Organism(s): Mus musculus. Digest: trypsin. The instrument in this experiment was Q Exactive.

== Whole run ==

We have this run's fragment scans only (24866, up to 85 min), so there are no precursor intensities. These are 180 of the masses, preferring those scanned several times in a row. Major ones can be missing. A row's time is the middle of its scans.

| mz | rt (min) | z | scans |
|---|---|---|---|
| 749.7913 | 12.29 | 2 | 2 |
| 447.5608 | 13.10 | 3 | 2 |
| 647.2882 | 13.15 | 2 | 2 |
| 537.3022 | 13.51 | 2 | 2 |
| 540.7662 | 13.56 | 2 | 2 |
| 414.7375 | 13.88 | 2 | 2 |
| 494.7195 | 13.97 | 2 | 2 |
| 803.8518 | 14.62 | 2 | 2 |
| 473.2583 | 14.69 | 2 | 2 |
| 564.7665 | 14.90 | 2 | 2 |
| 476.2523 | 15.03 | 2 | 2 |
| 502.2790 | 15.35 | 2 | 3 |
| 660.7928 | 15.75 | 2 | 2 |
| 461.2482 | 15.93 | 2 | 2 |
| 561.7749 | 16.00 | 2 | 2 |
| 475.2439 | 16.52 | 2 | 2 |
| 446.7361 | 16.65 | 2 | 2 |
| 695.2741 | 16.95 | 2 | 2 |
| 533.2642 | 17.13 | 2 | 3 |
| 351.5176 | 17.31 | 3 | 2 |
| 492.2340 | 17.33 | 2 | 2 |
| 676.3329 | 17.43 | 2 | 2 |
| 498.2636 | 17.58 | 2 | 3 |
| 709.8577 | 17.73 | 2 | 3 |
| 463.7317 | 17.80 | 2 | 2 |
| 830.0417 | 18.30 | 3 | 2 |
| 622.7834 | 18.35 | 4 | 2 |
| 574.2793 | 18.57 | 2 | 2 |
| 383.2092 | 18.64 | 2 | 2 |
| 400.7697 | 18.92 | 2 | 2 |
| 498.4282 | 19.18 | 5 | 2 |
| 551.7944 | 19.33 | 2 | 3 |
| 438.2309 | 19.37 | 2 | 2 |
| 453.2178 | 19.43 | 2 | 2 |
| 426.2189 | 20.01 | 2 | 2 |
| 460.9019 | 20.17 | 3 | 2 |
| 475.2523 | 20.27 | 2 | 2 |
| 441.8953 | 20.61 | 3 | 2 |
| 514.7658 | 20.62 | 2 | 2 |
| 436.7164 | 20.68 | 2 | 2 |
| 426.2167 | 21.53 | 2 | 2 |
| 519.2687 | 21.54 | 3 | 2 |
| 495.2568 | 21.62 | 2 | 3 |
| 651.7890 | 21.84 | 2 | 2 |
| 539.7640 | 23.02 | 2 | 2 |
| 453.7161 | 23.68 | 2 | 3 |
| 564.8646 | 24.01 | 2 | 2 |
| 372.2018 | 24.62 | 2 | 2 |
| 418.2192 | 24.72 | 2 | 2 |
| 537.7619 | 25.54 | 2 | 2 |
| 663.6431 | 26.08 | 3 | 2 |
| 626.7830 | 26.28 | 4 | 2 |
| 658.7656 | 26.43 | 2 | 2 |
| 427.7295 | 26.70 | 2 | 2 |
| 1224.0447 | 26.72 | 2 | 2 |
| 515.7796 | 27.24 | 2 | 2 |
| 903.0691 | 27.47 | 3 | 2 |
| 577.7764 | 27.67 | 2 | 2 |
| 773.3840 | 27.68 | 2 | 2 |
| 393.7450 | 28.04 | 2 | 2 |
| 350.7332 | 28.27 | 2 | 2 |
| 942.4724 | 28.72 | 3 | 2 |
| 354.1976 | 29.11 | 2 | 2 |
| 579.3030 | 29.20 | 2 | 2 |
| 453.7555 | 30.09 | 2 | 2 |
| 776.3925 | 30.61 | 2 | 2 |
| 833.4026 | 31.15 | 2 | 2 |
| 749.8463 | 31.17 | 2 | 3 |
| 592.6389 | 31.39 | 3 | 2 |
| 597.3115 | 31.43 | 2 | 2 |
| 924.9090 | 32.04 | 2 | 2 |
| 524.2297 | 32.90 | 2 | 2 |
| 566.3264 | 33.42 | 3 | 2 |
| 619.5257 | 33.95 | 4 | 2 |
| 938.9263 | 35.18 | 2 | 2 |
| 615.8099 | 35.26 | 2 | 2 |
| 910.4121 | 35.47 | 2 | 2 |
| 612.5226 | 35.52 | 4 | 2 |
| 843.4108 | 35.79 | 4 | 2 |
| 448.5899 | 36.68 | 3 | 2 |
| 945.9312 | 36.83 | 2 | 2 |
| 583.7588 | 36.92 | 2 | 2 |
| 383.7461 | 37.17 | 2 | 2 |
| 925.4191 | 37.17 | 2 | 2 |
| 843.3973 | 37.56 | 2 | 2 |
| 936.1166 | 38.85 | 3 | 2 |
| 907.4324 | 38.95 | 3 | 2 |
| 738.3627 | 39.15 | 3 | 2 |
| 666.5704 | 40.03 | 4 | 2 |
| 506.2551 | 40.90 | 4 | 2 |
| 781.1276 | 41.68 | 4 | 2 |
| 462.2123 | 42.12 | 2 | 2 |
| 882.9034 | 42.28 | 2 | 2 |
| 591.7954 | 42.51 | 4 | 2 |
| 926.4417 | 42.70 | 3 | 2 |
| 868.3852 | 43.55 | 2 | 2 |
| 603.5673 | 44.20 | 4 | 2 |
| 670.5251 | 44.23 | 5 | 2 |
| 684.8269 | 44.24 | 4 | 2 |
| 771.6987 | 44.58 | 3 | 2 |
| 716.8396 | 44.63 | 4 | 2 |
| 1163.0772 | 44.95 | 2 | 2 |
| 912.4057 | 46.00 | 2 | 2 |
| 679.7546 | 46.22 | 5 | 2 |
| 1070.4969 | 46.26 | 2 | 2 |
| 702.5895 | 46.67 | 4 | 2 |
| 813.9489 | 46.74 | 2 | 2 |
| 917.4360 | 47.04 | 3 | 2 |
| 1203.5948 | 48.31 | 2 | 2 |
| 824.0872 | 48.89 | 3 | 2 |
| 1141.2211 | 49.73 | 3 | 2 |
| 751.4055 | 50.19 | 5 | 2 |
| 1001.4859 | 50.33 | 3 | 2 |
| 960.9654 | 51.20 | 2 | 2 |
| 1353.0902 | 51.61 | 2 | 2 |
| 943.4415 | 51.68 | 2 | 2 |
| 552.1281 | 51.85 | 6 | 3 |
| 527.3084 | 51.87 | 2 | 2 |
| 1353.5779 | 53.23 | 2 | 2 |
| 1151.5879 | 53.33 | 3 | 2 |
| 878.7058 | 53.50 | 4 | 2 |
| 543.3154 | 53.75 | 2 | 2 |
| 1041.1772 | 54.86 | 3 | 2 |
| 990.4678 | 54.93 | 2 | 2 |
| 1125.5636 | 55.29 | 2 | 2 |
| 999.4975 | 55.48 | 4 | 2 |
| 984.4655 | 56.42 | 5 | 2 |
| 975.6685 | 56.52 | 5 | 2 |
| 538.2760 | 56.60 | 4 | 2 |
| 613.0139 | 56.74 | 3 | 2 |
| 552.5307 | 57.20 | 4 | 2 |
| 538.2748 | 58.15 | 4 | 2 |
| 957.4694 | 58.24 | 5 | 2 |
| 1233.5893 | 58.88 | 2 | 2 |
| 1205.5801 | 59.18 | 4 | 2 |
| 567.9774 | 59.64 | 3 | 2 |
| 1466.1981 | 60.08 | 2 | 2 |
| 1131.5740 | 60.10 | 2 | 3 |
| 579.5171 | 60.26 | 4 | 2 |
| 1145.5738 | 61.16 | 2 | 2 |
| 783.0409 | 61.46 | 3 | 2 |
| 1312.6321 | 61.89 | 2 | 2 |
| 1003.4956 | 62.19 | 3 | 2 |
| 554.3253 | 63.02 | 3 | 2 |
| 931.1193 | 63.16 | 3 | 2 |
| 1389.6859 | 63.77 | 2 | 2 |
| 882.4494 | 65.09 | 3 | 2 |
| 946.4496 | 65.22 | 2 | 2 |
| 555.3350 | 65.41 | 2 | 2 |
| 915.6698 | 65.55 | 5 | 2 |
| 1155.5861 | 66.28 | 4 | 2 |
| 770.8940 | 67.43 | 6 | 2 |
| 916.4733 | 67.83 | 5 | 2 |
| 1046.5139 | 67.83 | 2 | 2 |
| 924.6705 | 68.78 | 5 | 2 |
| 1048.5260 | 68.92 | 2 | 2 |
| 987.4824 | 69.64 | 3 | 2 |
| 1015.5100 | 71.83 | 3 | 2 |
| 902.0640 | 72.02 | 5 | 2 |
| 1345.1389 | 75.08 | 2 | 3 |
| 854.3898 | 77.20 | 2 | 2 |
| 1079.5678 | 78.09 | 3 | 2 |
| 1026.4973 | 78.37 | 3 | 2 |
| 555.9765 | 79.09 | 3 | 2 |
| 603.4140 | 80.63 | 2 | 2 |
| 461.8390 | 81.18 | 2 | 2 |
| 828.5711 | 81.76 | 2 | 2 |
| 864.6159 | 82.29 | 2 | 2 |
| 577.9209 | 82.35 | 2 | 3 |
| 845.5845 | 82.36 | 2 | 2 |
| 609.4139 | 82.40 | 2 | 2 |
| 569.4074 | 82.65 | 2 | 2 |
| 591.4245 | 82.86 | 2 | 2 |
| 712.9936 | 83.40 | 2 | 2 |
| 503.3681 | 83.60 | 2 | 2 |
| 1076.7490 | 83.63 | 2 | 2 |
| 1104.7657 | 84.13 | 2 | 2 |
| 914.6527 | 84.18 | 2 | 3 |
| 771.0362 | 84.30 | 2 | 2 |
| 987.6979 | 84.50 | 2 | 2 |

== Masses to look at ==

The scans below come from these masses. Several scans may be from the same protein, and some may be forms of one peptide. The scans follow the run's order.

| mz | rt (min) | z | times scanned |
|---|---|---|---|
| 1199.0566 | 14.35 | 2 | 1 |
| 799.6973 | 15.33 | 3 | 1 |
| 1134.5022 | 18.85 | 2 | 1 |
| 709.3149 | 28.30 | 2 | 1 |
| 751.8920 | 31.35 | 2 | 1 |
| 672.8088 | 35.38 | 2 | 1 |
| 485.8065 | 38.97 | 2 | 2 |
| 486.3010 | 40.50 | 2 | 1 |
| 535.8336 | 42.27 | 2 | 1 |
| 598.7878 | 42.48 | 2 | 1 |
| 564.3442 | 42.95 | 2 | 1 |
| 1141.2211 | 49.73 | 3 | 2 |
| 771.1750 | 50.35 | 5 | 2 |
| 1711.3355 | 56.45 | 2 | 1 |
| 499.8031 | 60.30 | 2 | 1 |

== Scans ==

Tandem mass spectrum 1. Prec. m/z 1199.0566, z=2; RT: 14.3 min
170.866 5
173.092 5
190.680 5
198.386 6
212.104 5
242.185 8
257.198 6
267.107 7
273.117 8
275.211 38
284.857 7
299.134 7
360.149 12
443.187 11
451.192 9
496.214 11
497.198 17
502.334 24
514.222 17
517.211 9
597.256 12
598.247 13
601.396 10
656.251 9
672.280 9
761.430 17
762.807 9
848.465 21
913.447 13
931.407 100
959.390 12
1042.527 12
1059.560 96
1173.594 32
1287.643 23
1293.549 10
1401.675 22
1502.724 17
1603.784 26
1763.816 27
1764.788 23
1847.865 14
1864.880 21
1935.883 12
What each peak is: 275.211 -> y2 +KK, 502.334 -> y4 +NI, 601.396 -> y5 +V, 761.430 -> y6 +C[Carbamidomethyl], 848.465 -> y7 +S, 1059.560 -> y9 +PN, 1173.594 -> y10 +N, 1287.643 -> y11 +N, 1401.675 -> y12 +N, 1502.724 -> y13 +T, 1603.784 -> y14 +T, 1763.816 -> y15 +C[Carbamidomethyl], 1864.880 -> y16 +T, 1935.883 -> y17 +A, 273.117 -> b3 +TGN, 360.149 -> b4 +S, 257.198 -> y2-18, 1042.527 -> y9-17, 1847.865 -> y16-17, 443.187 -> b5-18, 514.222 -> b6-18, 173.092 -> int. TA, 212.104 -> int. NP, 242.185 -> int. IK, 299.134 -> int. PNS
Peptide: TGNSTATC[Carbamidomethyl]TTNNNPNSC[Carbamidomethyl]VNIKK via the M+1 peak [confident]
Source protein: Potassium voltage-gated channel subfamily A member 3 (Kcna3, P16390)

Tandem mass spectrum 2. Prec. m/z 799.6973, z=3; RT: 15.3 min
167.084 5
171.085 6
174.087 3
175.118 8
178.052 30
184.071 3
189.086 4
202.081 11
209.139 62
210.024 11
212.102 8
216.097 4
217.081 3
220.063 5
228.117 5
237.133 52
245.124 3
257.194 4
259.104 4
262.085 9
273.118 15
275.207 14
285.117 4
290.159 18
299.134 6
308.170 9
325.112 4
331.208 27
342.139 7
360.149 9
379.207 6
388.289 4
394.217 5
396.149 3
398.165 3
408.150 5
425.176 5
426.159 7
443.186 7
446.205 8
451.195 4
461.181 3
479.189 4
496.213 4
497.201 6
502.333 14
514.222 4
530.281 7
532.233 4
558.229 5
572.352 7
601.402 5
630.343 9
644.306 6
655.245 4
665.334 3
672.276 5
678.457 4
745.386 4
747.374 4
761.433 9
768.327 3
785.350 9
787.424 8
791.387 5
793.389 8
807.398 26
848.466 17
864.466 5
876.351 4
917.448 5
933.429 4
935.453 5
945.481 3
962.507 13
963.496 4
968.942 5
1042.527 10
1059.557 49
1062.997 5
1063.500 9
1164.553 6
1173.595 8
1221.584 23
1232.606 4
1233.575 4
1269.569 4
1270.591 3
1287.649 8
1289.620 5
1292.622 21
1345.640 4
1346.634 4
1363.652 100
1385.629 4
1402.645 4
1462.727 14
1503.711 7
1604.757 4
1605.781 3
What each peak is: 275.207 -> y2 +KK, 388.289 -> y3 +I, 502.333 -> y4 +N, 601.402 -> y5 +V, 761.433 -> y6 +C[Carbamidomethyl], 848.466 -> y7 +S, 962.507 -> y8 +N, 1059.557 -> y9 +P, 530.281 -> y9^2, 1173.595 -> y10 +N, 1287.649 -> y11 +N, 1503.711 -> y13 +TN[Deamidated], 1604.757 -> y14 +T, 933.429 -> y16^2 +TC[Carbamidomethyl], 968.942 -> y17^2 +A, 1062.997 -> y19^2 +ST, 273.118 -> b3 +TGN, 360.149 -> b4 +S, 532.233 -> b6 +TA, 257.194 -> y2-18, 945.481 -> y8-17, 1042.527 -> y9-17, 1385.629 -> y12-17, 342.139 -> b4-18, 443.186 -> b5-18, 514.222 -> b6-18, 876.351 -> b9-18, 245.124 -> a3, 259.104 -> int. GNS, 299.134 -> int. PNS, 461.181 -> int. NSC[Carbamidomethyl]V, 558.229 -> int. PNSC[Carbamidomethyl]V, 672.276 -> int. PNSC[Carbamidomethyl]VN, 1063.500 -> y19^2 isotope
Peptide: TGNSTATC[Carbamidomethyl]TTN[Deamidated]NNPNSC[Carbamidomethyl]VNIKK [probable] / TGNSTATC[Carbamidomethyl]TTNN[Deamidated]NPNSC[Carbamidomethyl]VNIKK [unlikely]
Too few site-determining ions to place the modification firmly.
Source protein: Potassium voltage-gated channel subfamily A member 3 (Kcna3, P16390)

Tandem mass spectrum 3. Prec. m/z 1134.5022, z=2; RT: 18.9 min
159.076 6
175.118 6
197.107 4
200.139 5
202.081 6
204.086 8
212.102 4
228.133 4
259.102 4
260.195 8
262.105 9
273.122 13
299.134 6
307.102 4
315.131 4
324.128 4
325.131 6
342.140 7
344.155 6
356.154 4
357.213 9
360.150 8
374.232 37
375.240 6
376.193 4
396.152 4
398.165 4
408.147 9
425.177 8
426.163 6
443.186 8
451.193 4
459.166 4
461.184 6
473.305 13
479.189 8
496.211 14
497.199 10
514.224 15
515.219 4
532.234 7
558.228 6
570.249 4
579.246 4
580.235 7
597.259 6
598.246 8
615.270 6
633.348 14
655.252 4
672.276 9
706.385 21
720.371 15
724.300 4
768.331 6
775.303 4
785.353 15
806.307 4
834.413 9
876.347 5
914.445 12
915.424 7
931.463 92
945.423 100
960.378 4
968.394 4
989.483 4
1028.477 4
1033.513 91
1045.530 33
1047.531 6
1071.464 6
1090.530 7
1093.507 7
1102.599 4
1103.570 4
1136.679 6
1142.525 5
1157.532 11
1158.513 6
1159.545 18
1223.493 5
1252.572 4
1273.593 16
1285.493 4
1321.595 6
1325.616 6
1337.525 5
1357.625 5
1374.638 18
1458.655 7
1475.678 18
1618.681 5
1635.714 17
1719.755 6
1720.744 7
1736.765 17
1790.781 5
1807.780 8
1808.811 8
Relative to scan 2, this peptide measures about 129.08 Da lighter. Recurring here: scan 2's b3, b4 and b6. Moved by the same mass: that scan's y13 to 1374.638 (y12 here), y14 to 1475.678 (y13 here).
What each peak is: 260.195 -> y2 +IK, 473.305 -> y4 +VN, 720.371 -> y6 +SC[Carbamidomethyl], 834.413 -> y7 +N, 931.463 -> y8 +P, 1159.545 -> y10 +NN, 1273.593 -> y11 +N, 1374.638 -> y12 +T, 1475.678 -> y13 +T, 1635.714 -> y14 +C[Carbamidomethyl], 1736.765 -> y15 +T, 1807.780 -> y16 +A, 159.076 -> b2 +TG, 273.122 -> b3 +N, 360.150 -> b4 +S, 532.234 -> b6 +TA, 1223.493 -> b12, 1337.525 -> b13 +N, 357.213 -> y3-17, 914.445 -> y8-17, 1028.477 -> y9-17, 1142.525 -> y10-17, 1357.625 -> y12-17, 1458.655 -> y13-17, 1618.681 -> y14-17, 1719.755 -> y15-17, 1790.781 -> y16-17, 342.140 -> b4-18, 443.186 -> b5-18, 514.224 -> b6-18, 615.270 -> b7-18, 775.303 -> b8-18, 876.347 -> b9-18, 200.139 -> int. NI-28, 202.081 -> int. NS, 212.102 -> int. NP, 228.133 -> int. NI, 259.102 -> int. GNS, 299.134 -> int. PNS, 459.166 -> int. PNSC[Carbamidomethyl], 461.184 -> int. NSC[Carbamidomethyl]V, 558.228 -> int. PNSC[Carbamidomethyl]V, 672.276 -> int. PNSC[Carbamidomethyl]VN, 1720.744 -> y15-17 isotope
Peptide: TGNSTATC[Carbamidomethyl]TTNNNPNSC[Carbamidomethyl]VNIK [confident]
Source protein: Potassium voltage-gated channel subfamily A member 3 (Kcna3, P16390)

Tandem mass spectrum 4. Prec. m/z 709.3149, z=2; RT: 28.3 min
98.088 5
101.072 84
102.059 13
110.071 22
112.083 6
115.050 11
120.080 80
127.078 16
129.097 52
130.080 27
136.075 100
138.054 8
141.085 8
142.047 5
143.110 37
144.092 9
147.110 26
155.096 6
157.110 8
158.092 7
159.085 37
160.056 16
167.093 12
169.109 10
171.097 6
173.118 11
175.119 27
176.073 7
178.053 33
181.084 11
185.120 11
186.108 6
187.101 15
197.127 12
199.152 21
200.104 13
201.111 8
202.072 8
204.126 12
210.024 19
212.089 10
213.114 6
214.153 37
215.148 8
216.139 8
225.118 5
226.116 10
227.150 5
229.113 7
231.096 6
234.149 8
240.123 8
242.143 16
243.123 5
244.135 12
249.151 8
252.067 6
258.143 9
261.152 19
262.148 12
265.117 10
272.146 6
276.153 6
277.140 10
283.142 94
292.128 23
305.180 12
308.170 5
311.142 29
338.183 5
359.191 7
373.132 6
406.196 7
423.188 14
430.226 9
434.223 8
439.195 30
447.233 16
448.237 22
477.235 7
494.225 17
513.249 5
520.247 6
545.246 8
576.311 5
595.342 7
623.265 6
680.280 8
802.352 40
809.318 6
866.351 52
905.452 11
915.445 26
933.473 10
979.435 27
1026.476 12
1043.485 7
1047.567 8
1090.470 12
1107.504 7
What each peak is: 147.110 -> y1 +K, 276.153 -> y2 +E, 423.188 -> y3 +M[Oxidation], 494.225 -> y4 +A, 623.265 -> y5 +E, 866.351 -> y7 +GE[Carbamidomethyl], 979.435 -> y8 +L, 439.195 -> b3 +FYQ, 258.143 -> y2-18, 359.191 -> y3-64, 430.226 -> y4-64, 802.352 -> y7-64, 1090.470 -> y9-17, 545.246 -> y9-18^2, 283.142 -> a2, 373.132 -> int. GE[Carbamidomethyl]E, 101.072 -> Q immonium, 120.080 -> F immonium, 136.075 -> Y immonium
Peptide: FYQLGE[Carbamidomethyl]EAM[Oxidation]EK [possible] / FYQLGEE[Carbamidomethyl]AM[Oxidation]EK [unlikely]
Too few site-determining ions to place the modification firmly.
Source protein: Potassium voltage-gated channel subfamily A member 3 (Kcna3, P16390), if the peptide is right

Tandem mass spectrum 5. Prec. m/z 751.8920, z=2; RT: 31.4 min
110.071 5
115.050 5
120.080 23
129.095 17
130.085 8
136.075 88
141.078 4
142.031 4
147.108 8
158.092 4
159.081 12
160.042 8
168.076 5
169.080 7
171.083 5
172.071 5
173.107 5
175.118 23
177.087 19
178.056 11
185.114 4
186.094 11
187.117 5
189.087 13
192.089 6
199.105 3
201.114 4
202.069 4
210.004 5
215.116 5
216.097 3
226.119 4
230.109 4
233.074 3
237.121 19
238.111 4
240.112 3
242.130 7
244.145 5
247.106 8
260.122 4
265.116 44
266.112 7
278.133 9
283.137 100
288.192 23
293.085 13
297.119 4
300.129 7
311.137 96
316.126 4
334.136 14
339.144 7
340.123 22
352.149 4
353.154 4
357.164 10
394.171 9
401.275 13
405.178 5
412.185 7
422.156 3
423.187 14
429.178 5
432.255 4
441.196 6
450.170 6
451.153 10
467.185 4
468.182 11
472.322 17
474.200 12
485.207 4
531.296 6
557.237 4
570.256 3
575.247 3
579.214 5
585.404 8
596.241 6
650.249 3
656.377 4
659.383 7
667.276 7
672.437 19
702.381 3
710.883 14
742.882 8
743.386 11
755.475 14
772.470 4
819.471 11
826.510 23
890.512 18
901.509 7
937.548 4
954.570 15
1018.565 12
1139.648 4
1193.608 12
What each peak is: 175.118 -> y1 +R, 472.322 -> y4 +AIL, 585.404 -> y5 +L, 672.437 -> y6 +S, 819.471 -> y7 +M[Oxidation], 890.512 -> y8 +A, 1018.565 -> y9 +Q, 300.129 -> b3 +QGN, 485.207 -> b5 +GQ, 755.475 -> y7-64, 826.510 -> y8-64, 954.570 -> y9-64, 1139.648 -> y11-64, 168.076 -> b2-18, 340.123 -> b4-17, 468.182 -> b5-17, 596.241 -> b6-17, 667.276 -> b7-17, 158.092 -> a2, 742.882 -> precursor-18^2, 743.386 -> precursor-18^2 isotope
Peptide: QGNGQQAM[Oxidation]SLAILR [confident]
Source protein: Potassium voltage-gated channel subfamily A member 3 (Kcna3, P16390)

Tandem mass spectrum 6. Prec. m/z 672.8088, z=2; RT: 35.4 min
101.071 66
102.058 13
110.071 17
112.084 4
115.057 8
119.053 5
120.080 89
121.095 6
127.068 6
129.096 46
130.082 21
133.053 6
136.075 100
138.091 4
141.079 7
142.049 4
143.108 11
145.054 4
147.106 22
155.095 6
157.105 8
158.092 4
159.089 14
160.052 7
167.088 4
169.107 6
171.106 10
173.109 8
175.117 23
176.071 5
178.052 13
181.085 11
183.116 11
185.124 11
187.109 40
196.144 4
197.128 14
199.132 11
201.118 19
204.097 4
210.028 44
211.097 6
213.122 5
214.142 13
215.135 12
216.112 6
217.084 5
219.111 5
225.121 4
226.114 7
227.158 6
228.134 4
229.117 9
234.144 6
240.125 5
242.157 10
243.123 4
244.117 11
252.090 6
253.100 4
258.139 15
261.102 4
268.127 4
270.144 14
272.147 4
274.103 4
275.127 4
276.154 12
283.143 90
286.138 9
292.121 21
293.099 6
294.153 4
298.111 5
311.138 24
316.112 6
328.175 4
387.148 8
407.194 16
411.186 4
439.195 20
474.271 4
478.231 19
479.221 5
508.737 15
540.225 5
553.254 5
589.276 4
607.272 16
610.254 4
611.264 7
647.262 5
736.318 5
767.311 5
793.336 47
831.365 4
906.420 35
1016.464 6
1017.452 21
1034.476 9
What each peak is: 276.154 -> y2 +EK, 407.194 -> y3 +M, 478.231 -> y4 +A, 607.272 -> y5 +E, 736.318 -> y6 +E, 793.336 -> y7 +G, 906.420 -> y8 +L, 1034.476 -> y9 +Q, 311.138 -> b2 +FY, 439.195 -> b3 +Q, 1016.464 -> y9-18, 1017.452 -> y9-17, 508.737 -> y9-18^2, 283.143 -> a2, 316.112 -> int. GEE, 387.148 -> int. GEEA, 101.071 -> Q immonium, 120.080 -> F immonium, 136.075 -> Y immonium
Peptide: FYQLGEEAMEK [confident]
Source protein: Potassium voltage-gated channel subfamily A member 3 (Kcna3, P16390)

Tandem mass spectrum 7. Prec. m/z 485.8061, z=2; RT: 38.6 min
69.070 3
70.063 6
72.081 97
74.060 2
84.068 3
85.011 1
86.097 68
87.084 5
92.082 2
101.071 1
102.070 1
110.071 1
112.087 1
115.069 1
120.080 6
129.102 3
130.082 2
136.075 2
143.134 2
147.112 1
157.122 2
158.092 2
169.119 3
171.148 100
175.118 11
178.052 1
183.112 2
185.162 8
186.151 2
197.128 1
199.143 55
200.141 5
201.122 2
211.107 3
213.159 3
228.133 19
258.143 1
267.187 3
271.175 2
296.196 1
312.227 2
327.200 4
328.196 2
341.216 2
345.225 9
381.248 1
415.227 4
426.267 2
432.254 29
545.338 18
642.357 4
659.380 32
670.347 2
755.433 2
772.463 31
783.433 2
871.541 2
What each peak is: 175.118 -> y1 +R, 345.225 -> y3 +GL, 432.254 -> y4 +S, 545.338 -> y5 +I, 659.380 -> y6 +N, 772.463 -> y7 +I, 199.143 -> b2 +VV, 312.227 -> b3 +I, 426.267 -> b4 +N, 158.092 -> y1-17, 271.175 -> y2-17, 328.196 -> y3-17, 415.227 -> y4-17, 642.357 -> y6-17, 755.433 -> y7-17, 171.148 -> a2, 183.112 -> int. IS-18, 201.122 -> int. IS, 213.159 -> int. VI, 228.133 -> int. IN, 258.143 -> int. ISG, 327.200 -> int. VIN, 341.216 -> int. INI, 72.081 -> V immonium, 86.097 -> L/I immonium, 112.087 -> R-17 immonium
Peptide: VVINISGLR [confident]
Source protein: Potassium voltage-gated channel subfamily A member 3 (Kcna3, P16390) (or a close relative)

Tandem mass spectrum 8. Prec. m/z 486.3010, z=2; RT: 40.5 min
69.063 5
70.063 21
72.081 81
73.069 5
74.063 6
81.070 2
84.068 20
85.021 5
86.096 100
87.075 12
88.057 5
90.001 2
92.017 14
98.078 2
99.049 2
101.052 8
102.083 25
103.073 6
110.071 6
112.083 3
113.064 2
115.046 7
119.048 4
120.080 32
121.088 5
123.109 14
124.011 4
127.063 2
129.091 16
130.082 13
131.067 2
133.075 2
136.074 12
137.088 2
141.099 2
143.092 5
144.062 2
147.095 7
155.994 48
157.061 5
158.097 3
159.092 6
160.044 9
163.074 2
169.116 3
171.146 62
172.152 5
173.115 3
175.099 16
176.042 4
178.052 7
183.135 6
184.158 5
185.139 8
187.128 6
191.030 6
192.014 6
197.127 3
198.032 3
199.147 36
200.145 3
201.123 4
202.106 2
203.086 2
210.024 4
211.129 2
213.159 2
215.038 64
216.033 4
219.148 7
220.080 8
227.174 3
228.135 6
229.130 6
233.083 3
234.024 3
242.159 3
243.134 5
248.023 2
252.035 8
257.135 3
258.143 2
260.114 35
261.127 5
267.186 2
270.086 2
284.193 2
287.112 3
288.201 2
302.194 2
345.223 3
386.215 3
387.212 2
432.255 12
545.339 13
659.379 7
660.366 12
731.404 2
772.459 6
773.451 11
Against scan 7, the neutral mass is about 0.99 Da heavier. Shared peaks include scan 7's y3, y4 and y5. Moved by the same mass: that scan's y6 to 660.366, y7 to 773.451.
What each peak is: 288.201 -> y2 +LR, 345.223 -> y3 +G, 432.255 -> y4 +S, 545.339 -> y5 +I, 660.366 -> y6 +N[Deamidated], 773.451 -> y7 +I, 171.146 -> a2, 258.143 -> int. ISG, 72.081 -> V immonium, 86.096 -> L/I immonium, 172.152 -> a2 isotope
Peptide: VVIN[Deamidated]ISGLR [likely]
Source protein: Potassium voltage-gated channel subfamily A member 3 (Kcna3, P16390) (or a close relative), if the peptide is right

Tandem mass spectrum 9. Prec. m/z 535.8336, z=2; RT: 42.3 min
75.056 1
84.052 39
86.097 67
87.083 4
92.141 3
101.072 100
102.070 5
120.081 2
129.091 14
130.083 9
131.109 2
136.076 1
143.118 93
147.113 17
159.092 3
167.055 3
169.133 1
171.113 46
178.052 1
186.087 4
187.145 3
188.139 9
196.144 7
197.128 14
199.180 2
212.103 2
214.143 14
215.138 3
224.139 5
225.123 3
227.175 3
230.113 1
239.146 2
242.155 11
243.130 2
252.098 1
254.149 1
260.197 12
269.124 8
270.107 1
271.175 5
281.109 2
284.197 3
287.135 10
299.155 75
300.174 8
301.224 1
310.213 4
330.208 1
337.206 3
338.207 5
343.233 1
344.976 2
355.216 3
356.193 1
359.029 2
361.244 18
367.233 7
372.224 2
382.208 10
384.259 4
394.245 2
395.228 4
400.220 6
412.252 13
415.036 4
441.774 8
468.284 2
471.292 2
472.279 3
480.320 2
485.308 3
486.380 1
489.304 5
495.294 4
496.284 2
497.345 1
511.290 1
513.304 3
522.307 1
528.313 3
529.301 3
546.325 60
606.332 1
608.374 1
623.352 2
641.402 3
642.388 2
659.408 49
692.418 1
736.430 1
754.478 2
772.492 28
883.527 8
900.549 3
What each peak is: 147.113 -> y1 +K, 260.197 -> y2 +L, 361.244 -> y3 +T, 489.304 -> y4 +Q, 546.325 -> y5 +G, 659.408 -> y6 +L, 330.208 -> y6^2, 772.492 -> y7 +I, 900.549 -> y8 +Q, 171.113 -> b2 +GL, 412.252 -> b4 +QI, 343.233 -> y3-18, 471.292 -> y4-18, 472.279 -> y4-17, 528.313 -> y5-18, 529.301 -> y5-17, 641.402 -> y6-18, 754.478 -> y7-18, 883.527 -> y8-17, 441.774 -> y8-18^2, 394.245 -> b4-18, 395.228 -> b4-17, 143.118 -> a2, 271.175 -> a3, 384.259 -> a4, 186.087 -> int. GQ, 187.145 -> int. TL-28, 197.128 -> int. TL-18, 199.180 -> int. IL-28, 212.103 -> int. QT-18, 215.138 -> int. TL, 227.175 -> int. IL, 230.113 -> int. QT, 269.124 -> int. GQT-18, 284.197 -> int. ILG, 287.135 -> int. GQT, 400.220 -> int. LGQT, 86.097 -> L/I immonium, 101.072 -> Q immonium
Peptide: GLQILGQTLK [confident]
Source protein: Potassium voltage-gated channel subfamily A member 3 (Kcna3, P16390) (or a close relative)

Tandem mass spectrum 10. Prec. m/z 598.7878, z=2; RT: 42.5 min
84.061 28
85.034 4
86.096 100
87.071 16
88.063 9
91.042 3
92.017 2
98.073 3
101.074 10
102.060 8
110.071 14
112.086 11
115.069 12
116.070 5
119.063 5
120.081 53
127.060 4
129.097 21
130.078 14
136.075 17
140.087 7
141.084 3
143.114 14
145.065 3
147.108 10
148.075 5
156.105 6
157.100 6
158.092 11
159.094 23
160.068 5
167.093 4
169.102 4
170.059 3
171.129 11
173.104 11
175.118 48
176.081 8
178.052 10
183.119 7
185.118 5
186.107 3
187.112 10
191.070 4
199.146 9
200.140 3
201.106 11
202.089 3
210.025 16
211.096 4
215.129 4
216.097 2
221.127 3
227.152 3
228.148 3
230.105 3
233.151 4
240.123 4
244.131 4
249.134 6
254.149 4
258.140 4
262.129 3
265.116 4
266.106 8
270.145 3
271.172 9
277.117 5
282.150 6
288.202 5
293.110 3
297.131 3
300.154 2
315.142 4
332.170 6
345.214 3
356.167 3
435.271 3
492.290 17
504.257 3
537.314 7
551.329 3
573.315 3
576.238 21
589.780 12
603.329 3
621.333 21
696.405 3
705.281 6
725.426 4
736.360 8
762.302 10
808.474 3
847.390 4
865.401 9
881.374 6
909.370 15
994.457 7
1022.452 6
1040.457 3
What each peak is: 175.118 -> y1 +R, 288.202 -> y2 +L, 435.271 -> y3 +F, 492.290 -> y4 +G, 621.333 -> y5 +E, 736.360 -> y6 +D, 865.401 -> y7 +E, 332.170 -> b2 +[Formyl]-FR, 576.238 -> b4 +ED, 705.281 -> b5 +E, 762.302 -> b6 +G, 909.370 -> b7 +F, 1022.452 -> b8 +L, 158.092 -> y1-17, 271.172 -> y2-17, 847.390 -> y7-18, 315.142 -> b2-17, 148.075 -> a1, 881.374 -> a7, 994.457 -> a8, 589.780 -> precursor-18^2, 86.096 -> L/I immonium, 112.086 -> R-17 immonium, 120.081 -> F immonium
Peptide: [Formyl]-FREDEGFLR [likely]
Source protein: Potassium voltage-gated channel subfamily A member 3 (Kcna3, P16390), if the peptide is right

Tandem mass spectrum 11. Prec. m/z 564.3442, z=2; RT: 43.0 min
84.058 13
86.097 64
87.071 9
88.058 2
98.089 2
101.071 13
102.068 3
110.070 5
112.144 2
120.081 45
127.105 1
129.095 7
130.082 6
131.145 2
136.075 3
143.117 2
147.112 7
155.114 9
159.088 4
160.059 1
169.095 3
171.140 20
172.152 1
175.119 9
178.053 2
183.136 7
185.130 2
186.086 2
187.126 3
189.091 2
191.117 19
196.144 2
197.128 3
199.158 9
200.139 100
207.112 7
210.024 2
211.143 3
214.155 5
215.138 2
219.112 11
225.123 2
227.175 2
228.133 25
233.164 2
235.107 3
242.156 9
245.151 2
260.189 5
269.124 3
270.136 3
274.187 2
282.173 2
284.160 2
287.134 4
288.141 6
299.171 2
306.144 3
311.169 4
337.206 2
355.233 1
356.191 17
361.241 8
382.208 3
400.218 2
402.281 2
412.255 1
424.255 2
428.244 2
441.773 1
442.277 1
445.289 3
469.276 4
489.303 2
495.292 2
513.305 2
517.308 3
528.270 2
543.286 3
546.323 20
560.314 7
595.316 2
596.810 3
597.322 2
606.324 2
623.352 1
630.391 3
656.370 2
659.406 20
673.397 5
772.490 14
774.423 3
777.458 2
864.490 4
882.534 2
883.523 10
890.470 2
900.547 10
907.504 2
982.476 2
Relative to scan 9, this peptide measures about 57.02 Da heavier. Recurring here: that scan's y1, y3, y4, y5, y6, y7 and y8. Shifted by that mass: that scan's b2 to 228.133, b4 to 469.276.
What each peak is: 147.112 -> y1 +K, 361.241 -> y3 +TL, 489.303 -> y4 +Q, 546.323 -> y5 +G, 659.406 -> y6 +L, 772.490 -> y7 +I, 900.547 -> y8 +Q, 228.133 -> b2 +[Carbamidomethyl]-GL, 356.191 -> b3 +Q, 469.276 -> b4 +I, 882.534 -> y8-18, 883.523 -> y8-17, 441.773 -> y8-18^2, 200.139 -> a2, 186.086 -> int. GQ, 197.128 -> int. TL-18, 215.138 -> int. TL, 227.175 -> int. IL, 269.124 -> int. GQT-18, 287.134 -> int. GQT, 299.171 -> int. LGQ, 355.233 -> int. LQI, 400.218 -> int. LGQT, 412.255 -> int. QILG, 86.097 -> L/I immonium, 101.071 -> Q immonium, 442.277 -> y8-18^2 isotope
Peptide: [Carbamidomethyl]-GLQILGQTLK [likely]
Source protein: Potassium voltage-gated channel subfamily A member 3 (Kcna3, P16390) (or a close relative), if the peptide is right

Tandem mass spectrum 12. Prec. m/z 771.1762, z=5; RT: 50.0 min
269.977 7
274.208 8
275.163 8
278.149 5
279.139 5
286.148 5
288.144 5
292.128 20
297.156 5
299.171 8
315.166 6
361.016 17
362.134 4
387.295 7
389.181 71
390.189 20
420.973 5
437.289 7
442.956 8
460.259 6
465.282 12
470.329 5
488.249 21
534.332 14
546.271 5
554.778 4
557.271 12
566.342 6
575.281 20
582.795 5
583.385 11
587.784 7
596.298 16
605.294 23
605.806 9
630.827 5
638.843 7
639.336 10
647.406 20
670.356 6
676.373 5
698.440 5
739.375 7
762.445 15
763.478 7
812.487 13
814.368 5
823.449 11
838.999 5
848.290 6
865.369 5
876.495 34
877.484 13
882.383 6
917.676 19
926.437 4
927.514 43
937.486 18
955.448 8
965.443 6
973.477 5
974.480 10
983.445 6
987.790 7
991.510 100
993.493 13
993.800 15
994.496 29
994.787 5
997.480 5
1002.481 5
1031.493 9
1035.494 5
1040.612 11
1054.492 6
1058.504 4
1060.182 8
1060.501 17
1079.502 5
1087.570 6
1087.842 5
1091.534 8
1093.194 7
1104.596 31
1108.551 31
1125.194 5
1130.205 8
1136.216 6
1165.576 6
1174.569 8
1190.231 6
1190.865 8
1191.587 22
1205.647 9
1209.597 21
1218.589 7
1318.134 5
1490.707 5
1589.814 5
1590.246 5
What each peak is: no ion series assigned
Peptide: unidentified

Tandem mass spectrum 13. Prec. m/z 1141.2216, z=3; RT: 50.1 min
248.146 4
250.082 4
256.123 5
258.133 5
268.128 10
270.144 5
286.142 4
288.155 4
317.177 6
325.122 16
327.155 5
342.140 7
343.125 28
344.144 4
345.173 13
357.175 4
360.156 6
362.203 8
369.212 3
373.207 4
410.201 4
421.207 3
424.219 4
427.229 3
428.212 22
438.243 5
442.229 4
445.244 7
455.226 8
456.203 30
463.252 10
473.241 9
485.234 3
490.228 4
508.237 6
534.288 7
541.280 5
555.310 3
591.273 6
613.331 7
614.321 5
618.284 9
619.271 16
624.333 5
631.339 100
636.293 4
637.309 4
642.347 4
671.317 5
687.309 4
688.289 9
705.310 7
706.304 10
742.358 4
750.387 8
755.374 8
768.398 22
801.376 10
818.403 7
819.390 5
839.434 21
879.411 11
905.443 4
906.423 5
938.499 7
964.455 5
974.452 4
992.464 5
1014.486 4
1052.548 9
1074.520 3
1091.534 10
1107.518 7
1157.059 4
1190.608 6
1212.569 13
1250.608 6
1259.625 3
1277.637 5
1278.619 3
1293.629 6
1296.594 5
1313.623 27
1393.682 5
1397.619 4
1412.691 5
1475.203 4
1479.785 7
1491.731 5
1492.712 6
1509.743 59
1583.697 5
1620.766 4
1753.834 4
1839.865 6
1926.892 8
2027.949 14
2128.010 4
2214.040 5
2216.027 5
What each peak is: 362.203 -> y3 +NTK, 463.252 -> y4 +T, 534.288 -> y5 +A, 631.339 -> y6 +P, 768.398 -> y7 +H, 839.434 -> y8 +A, 938.499 -> y9 +V, 1052.548 -> y10 +N, 1212.569 -> y11 +C[Carbamidomethyl], 1313.623 -> y12 +T, 1412.691 -> y13 +V, 1509.743 -> y14 +P, 755.374 -> y14^2, 1839.865 -> y17 +S[Formyl]SQ, 1926.892 -> y18 +S, 2027.949 -> y19 +T, 1014.486 -> y19^2, 2214.040 -> y21 +SV, 1107.518 -> y21^2, 1157.059 -> y22^2 +V, 1293.629 -> y25^2 +SSV, 1393.682 -> y27^2 +SL, 1475.203 -> y28^2 +Y, 360.156 -> b4, 473.241 -> b5 +L, 636.293 -> b6 +Y, 345.173 -> y3-17, 445.244 -> y4-18, 613.331 -> y6-18, 614.321 -> y6-17, 750.387 -> y7-18, 1296.594 -> y12-17, 1491.731 -> y14-18, 1492.712 -> y14-17, 1620.766 -> y15-17, 342.140 -> b4-18, 343.125 -> b4-17, 455.226 -> b5-18, 456.203 -> b5-17, 618.284 -> b6-18, 619.271 -> b6-17, 705.310 -> b7-18, 706.304 -> b7-17, 818.403 -> b8-18, 819.390 -> b8-17, 905.443 -> b9-18, 906.423 -> b9-17, 992.464 -> b10-18, 1091.534 -> b11-18, 1190.608 -> b12-18, 1277.637 -> b13-18, 1278.619 -> b13-17, 270.144 -> int. PAT, 288.155 -> int. SLS, 373.207 -> int. SSVV, 421.207 -> int. SGLY, 485.234 -> int. PATNT, 671.317 -> int. PVTC[Carbamidomethyl]NV
Peptide: QSSGLYSLSSVVSVTSS[Formyl]SQPVTC[Carbamidomethyl]NVAHPATNTK [possible] / QSSGLYSLSSVVSVTSSS[Formyl]QPVTC[Carbamidomethyl]NVAHPATNTK [possible]
Too few site-determining ions to place the modification firmly.

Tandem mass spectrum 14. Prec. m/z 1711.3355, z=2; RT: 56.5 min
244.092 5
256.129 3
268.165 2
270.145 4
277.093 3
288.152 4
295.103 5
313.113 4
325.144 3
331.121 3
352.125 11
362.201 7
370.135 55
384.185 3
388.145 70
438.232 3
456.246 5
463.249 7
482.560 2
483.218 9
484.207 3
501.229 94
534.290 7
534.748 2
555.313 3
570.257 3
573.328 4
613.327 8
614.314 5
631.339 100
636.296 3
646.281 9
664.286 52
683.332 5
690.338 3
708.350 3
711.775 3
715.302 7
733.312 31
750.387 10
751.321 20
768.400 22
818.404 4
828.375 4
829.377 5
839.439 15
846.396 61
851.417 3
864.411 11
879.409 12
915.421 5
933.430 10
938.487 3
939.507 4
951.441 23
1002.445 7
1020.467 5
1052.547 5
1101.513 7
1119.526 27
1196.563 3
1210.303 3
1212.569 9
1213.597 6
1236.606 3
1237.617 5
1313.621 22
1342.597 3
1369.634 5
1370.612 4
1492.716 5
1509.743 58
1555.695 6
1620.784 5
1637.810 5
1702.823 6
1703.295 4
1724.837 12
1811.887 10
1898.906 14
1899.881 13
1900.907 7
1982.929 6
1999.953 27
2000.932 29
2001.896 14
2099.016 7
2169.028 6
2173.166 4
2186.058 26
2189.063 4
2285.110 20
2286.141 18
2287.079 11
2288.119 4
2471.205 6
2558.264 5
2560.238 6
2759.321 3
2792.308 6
What each peak is: 362.201 -> y3 +NTK, 463.249 -> y4 +T, 534.290 -> y5 +A, 631.339 -> y6 +P, 768.400 -> y7 +H, 839.439 -> y8 +A, 938.487 -> y9 +V, 1052.547 -> y10 +N, 1212.569 -> y11 +C[Carbamidomethyl], 1313.621 -> y12 +T, 1509.743 -> y14 +PV, 1637.810 -> y15 +Q, 1724.837 -> y16 +S, 1811.887 -> y17 +S, 1898.906 -> y18 +S, 1999.953 -> y19 +T, 2099.016 -> y20 +V, 2186.058 -> y21 +S, 2285.110 -> y22 +V, 2471.205 -> y24 +SV, 2558.264 -> y25 +S, 244.092 -> b2 +[Formyl]-QS, 331.121 -> b3 +S, 388.145 -> b4 +G, 501.229 -> b5 +L, 664.286 -> b6 +Y, 751.321 -> b7 +S, 864.411 -> b8 +L, 951.441 -> b9 +S, 1236.606 -> b12 +SVV, 613.327 -> y6-18, 614.314 -> y6-17, 750.387 -> y7-18, 1492.716 -> y14-17, 1620.784 -> y15-17, 1982.929 -> y19-17, 2169.028 -> y21-17, 313.113 -> b3-18, 370.135 -> b4-18, 483.218 -> b5-18, 484.207 -> b5-17, 646.281 -> b6-18, 733.312 -> b7-18, 846.396 -> b8-18, 933.430 -> b9-18, 1020.467 -> b10-18, 1119.526 -> b11-18, 636.296 -> a6, 1702.823 -> precursor-17^2, 270.145 -> int. PAT, 384.185 -> int. PATN
Peptide: [Formyl]-QSSGLYSLSSVVSVTSSSQPVTC[Carbamidomethyl]NVAHPATNTK [probable]

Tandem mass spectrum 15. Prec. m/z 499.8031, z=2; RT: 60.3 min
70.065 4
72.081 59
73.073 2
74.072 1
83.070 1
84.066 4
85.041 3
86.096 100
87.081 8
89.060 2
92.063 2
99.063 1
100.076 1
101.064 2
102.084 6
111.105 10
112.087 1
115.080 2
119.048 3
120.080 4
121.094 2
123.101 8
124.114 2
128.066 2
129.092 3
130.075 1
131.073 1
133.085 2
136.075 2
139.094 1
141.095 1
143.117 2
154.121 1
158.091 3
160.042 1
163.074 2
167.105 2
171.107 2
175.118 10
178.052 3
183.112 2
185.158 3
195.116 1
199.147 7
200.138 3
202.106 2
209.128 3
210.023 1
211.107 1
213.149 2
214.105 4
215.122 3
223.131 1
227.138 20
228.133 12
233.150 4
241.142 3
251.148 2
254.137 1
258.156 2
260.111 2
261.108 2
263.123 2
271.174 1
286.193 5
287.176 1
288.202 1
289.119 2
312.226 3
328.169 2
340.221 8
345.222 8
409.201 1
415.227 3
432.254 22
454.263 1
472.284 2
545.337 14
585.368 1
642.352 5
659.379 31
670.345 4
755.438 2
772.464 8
Compared with scan 7, the neutral mass is about 27.99 Da heavier. Recurring here: scan 7's y1, y3, y4, y5, y6 and y7. Shifted by that mass: scan 7's b2 to 227.138, b3 to 340.221, b4 to 454.263.
What each peak is: 175.118 -> y1 +R, 288.202 -> y2 +L, 345.222 -> y3 +G, 432.254 -> y4 +S, 545.337 -> y5 +I, 659.379 -> y6 +N, 772.464 -> y7 +I, 227.138 -> b2 +[Formyl]-VV, 340.221 -> b3 +I, 454.263 -> b4 +N, 158.091 -> y1-17, 271.174 -> y2-17, 415.227 -> y4-17, 642.352 -> y6-17, 755.438 -> y7-17, 209.128 -> b2-18, 100.076 -> a1, 312.226 -> a3, 200.138 -> int. IN-28, 228.133 -> int. IN, 72.081 -> V immonium, 86.096 -> L/I immonium, 112.087 -> R-17 immonium
Peptide: [Formyl]-VVINISGLR [probable]
Source protein: Potassium voltage-gated channel subfamily A member 3 (Kcna3, P16390) (or a close relative)

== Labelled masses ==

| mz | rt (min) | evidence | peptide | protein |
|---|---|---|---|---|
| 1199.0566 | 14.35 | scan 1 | TGNSTATC[Carbamidomethyl]TTNNNPNSC[Carbamidomethyl]VNIKK via the M+1 peak | Kcna3 |
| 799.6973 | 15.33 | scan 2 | TGNSTATC[Carbamidomethyl]TTN[Deamidated]NNPNSC[Carbamidomethyl]VNIKK (site uncertain) | Kcna3 |
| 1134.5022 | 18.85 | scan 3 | TGNSTATC[Carbamidomethyl]TTNNNPNSC[Carbamidomethyl]VNIK | Kcna3 |
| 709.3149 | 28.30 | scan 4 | FYQLGE[Carbamidomethyl]EAM[Oxidation]EK (uncertain) | Kcna3, if the peptide is right |
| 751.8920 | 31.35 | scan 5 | QGNGQQAM[Oxidation]SLAILR | Kcna3 |
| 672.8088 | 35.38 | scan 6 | FYQLGEEAMEK | Kcna3 |
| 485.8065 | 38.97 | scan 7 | VVINISGLR | Kcna3 (or a close relative) |
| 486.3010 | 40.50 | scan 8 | VVIN[Deamidated]ISGLR (uncertain) | Kcna3 (or a close relative), if the peptide is right |
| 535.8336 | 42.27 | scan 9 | GLQILGQTLK | Kcna3 (or a close relative) |
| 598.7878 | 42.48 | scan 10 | [Formyl]-FREDEGFLR (uncertain) | Kcna3, if the peptide is right |
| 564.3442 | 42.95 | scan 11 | [Carbamidomethyl]-GLQILGQTLK (uncertain) | Kcna3 (or a close relative), if the peptide is right |
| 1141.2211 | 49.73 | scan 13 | QSSGLYSLSSVVSVTSS[Formyl]SQPVTC[Carbamidomethyl]NVAHPATNTK (site uncertain) | - |
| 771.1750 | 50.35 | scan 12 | unlabelled | - |
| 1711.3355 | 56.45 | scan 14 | [Formyl]-QSSGLYSLSSVVSVTSSSQPVTC[Carbamidomethyl]NVAHPATNTK | - |
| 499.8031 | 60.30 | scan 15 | [Formyl]-VVINISGLR | Kcna3 (or a close relative) |

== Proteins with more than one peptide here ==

- Scans 1, 2, 3, 5, 6, 7, 9 and 15: 6 peptides of Potassium voltage-gated channel subfamily A member 3 (Kcna3, P16390). These scans cover residues 59-67, 139-149, 304-317, 336-345 and 502-523 of its 528 residues. 2 of the peptides could also come from a close relative. Scans 4, 8, 10 and 11 may belong here too.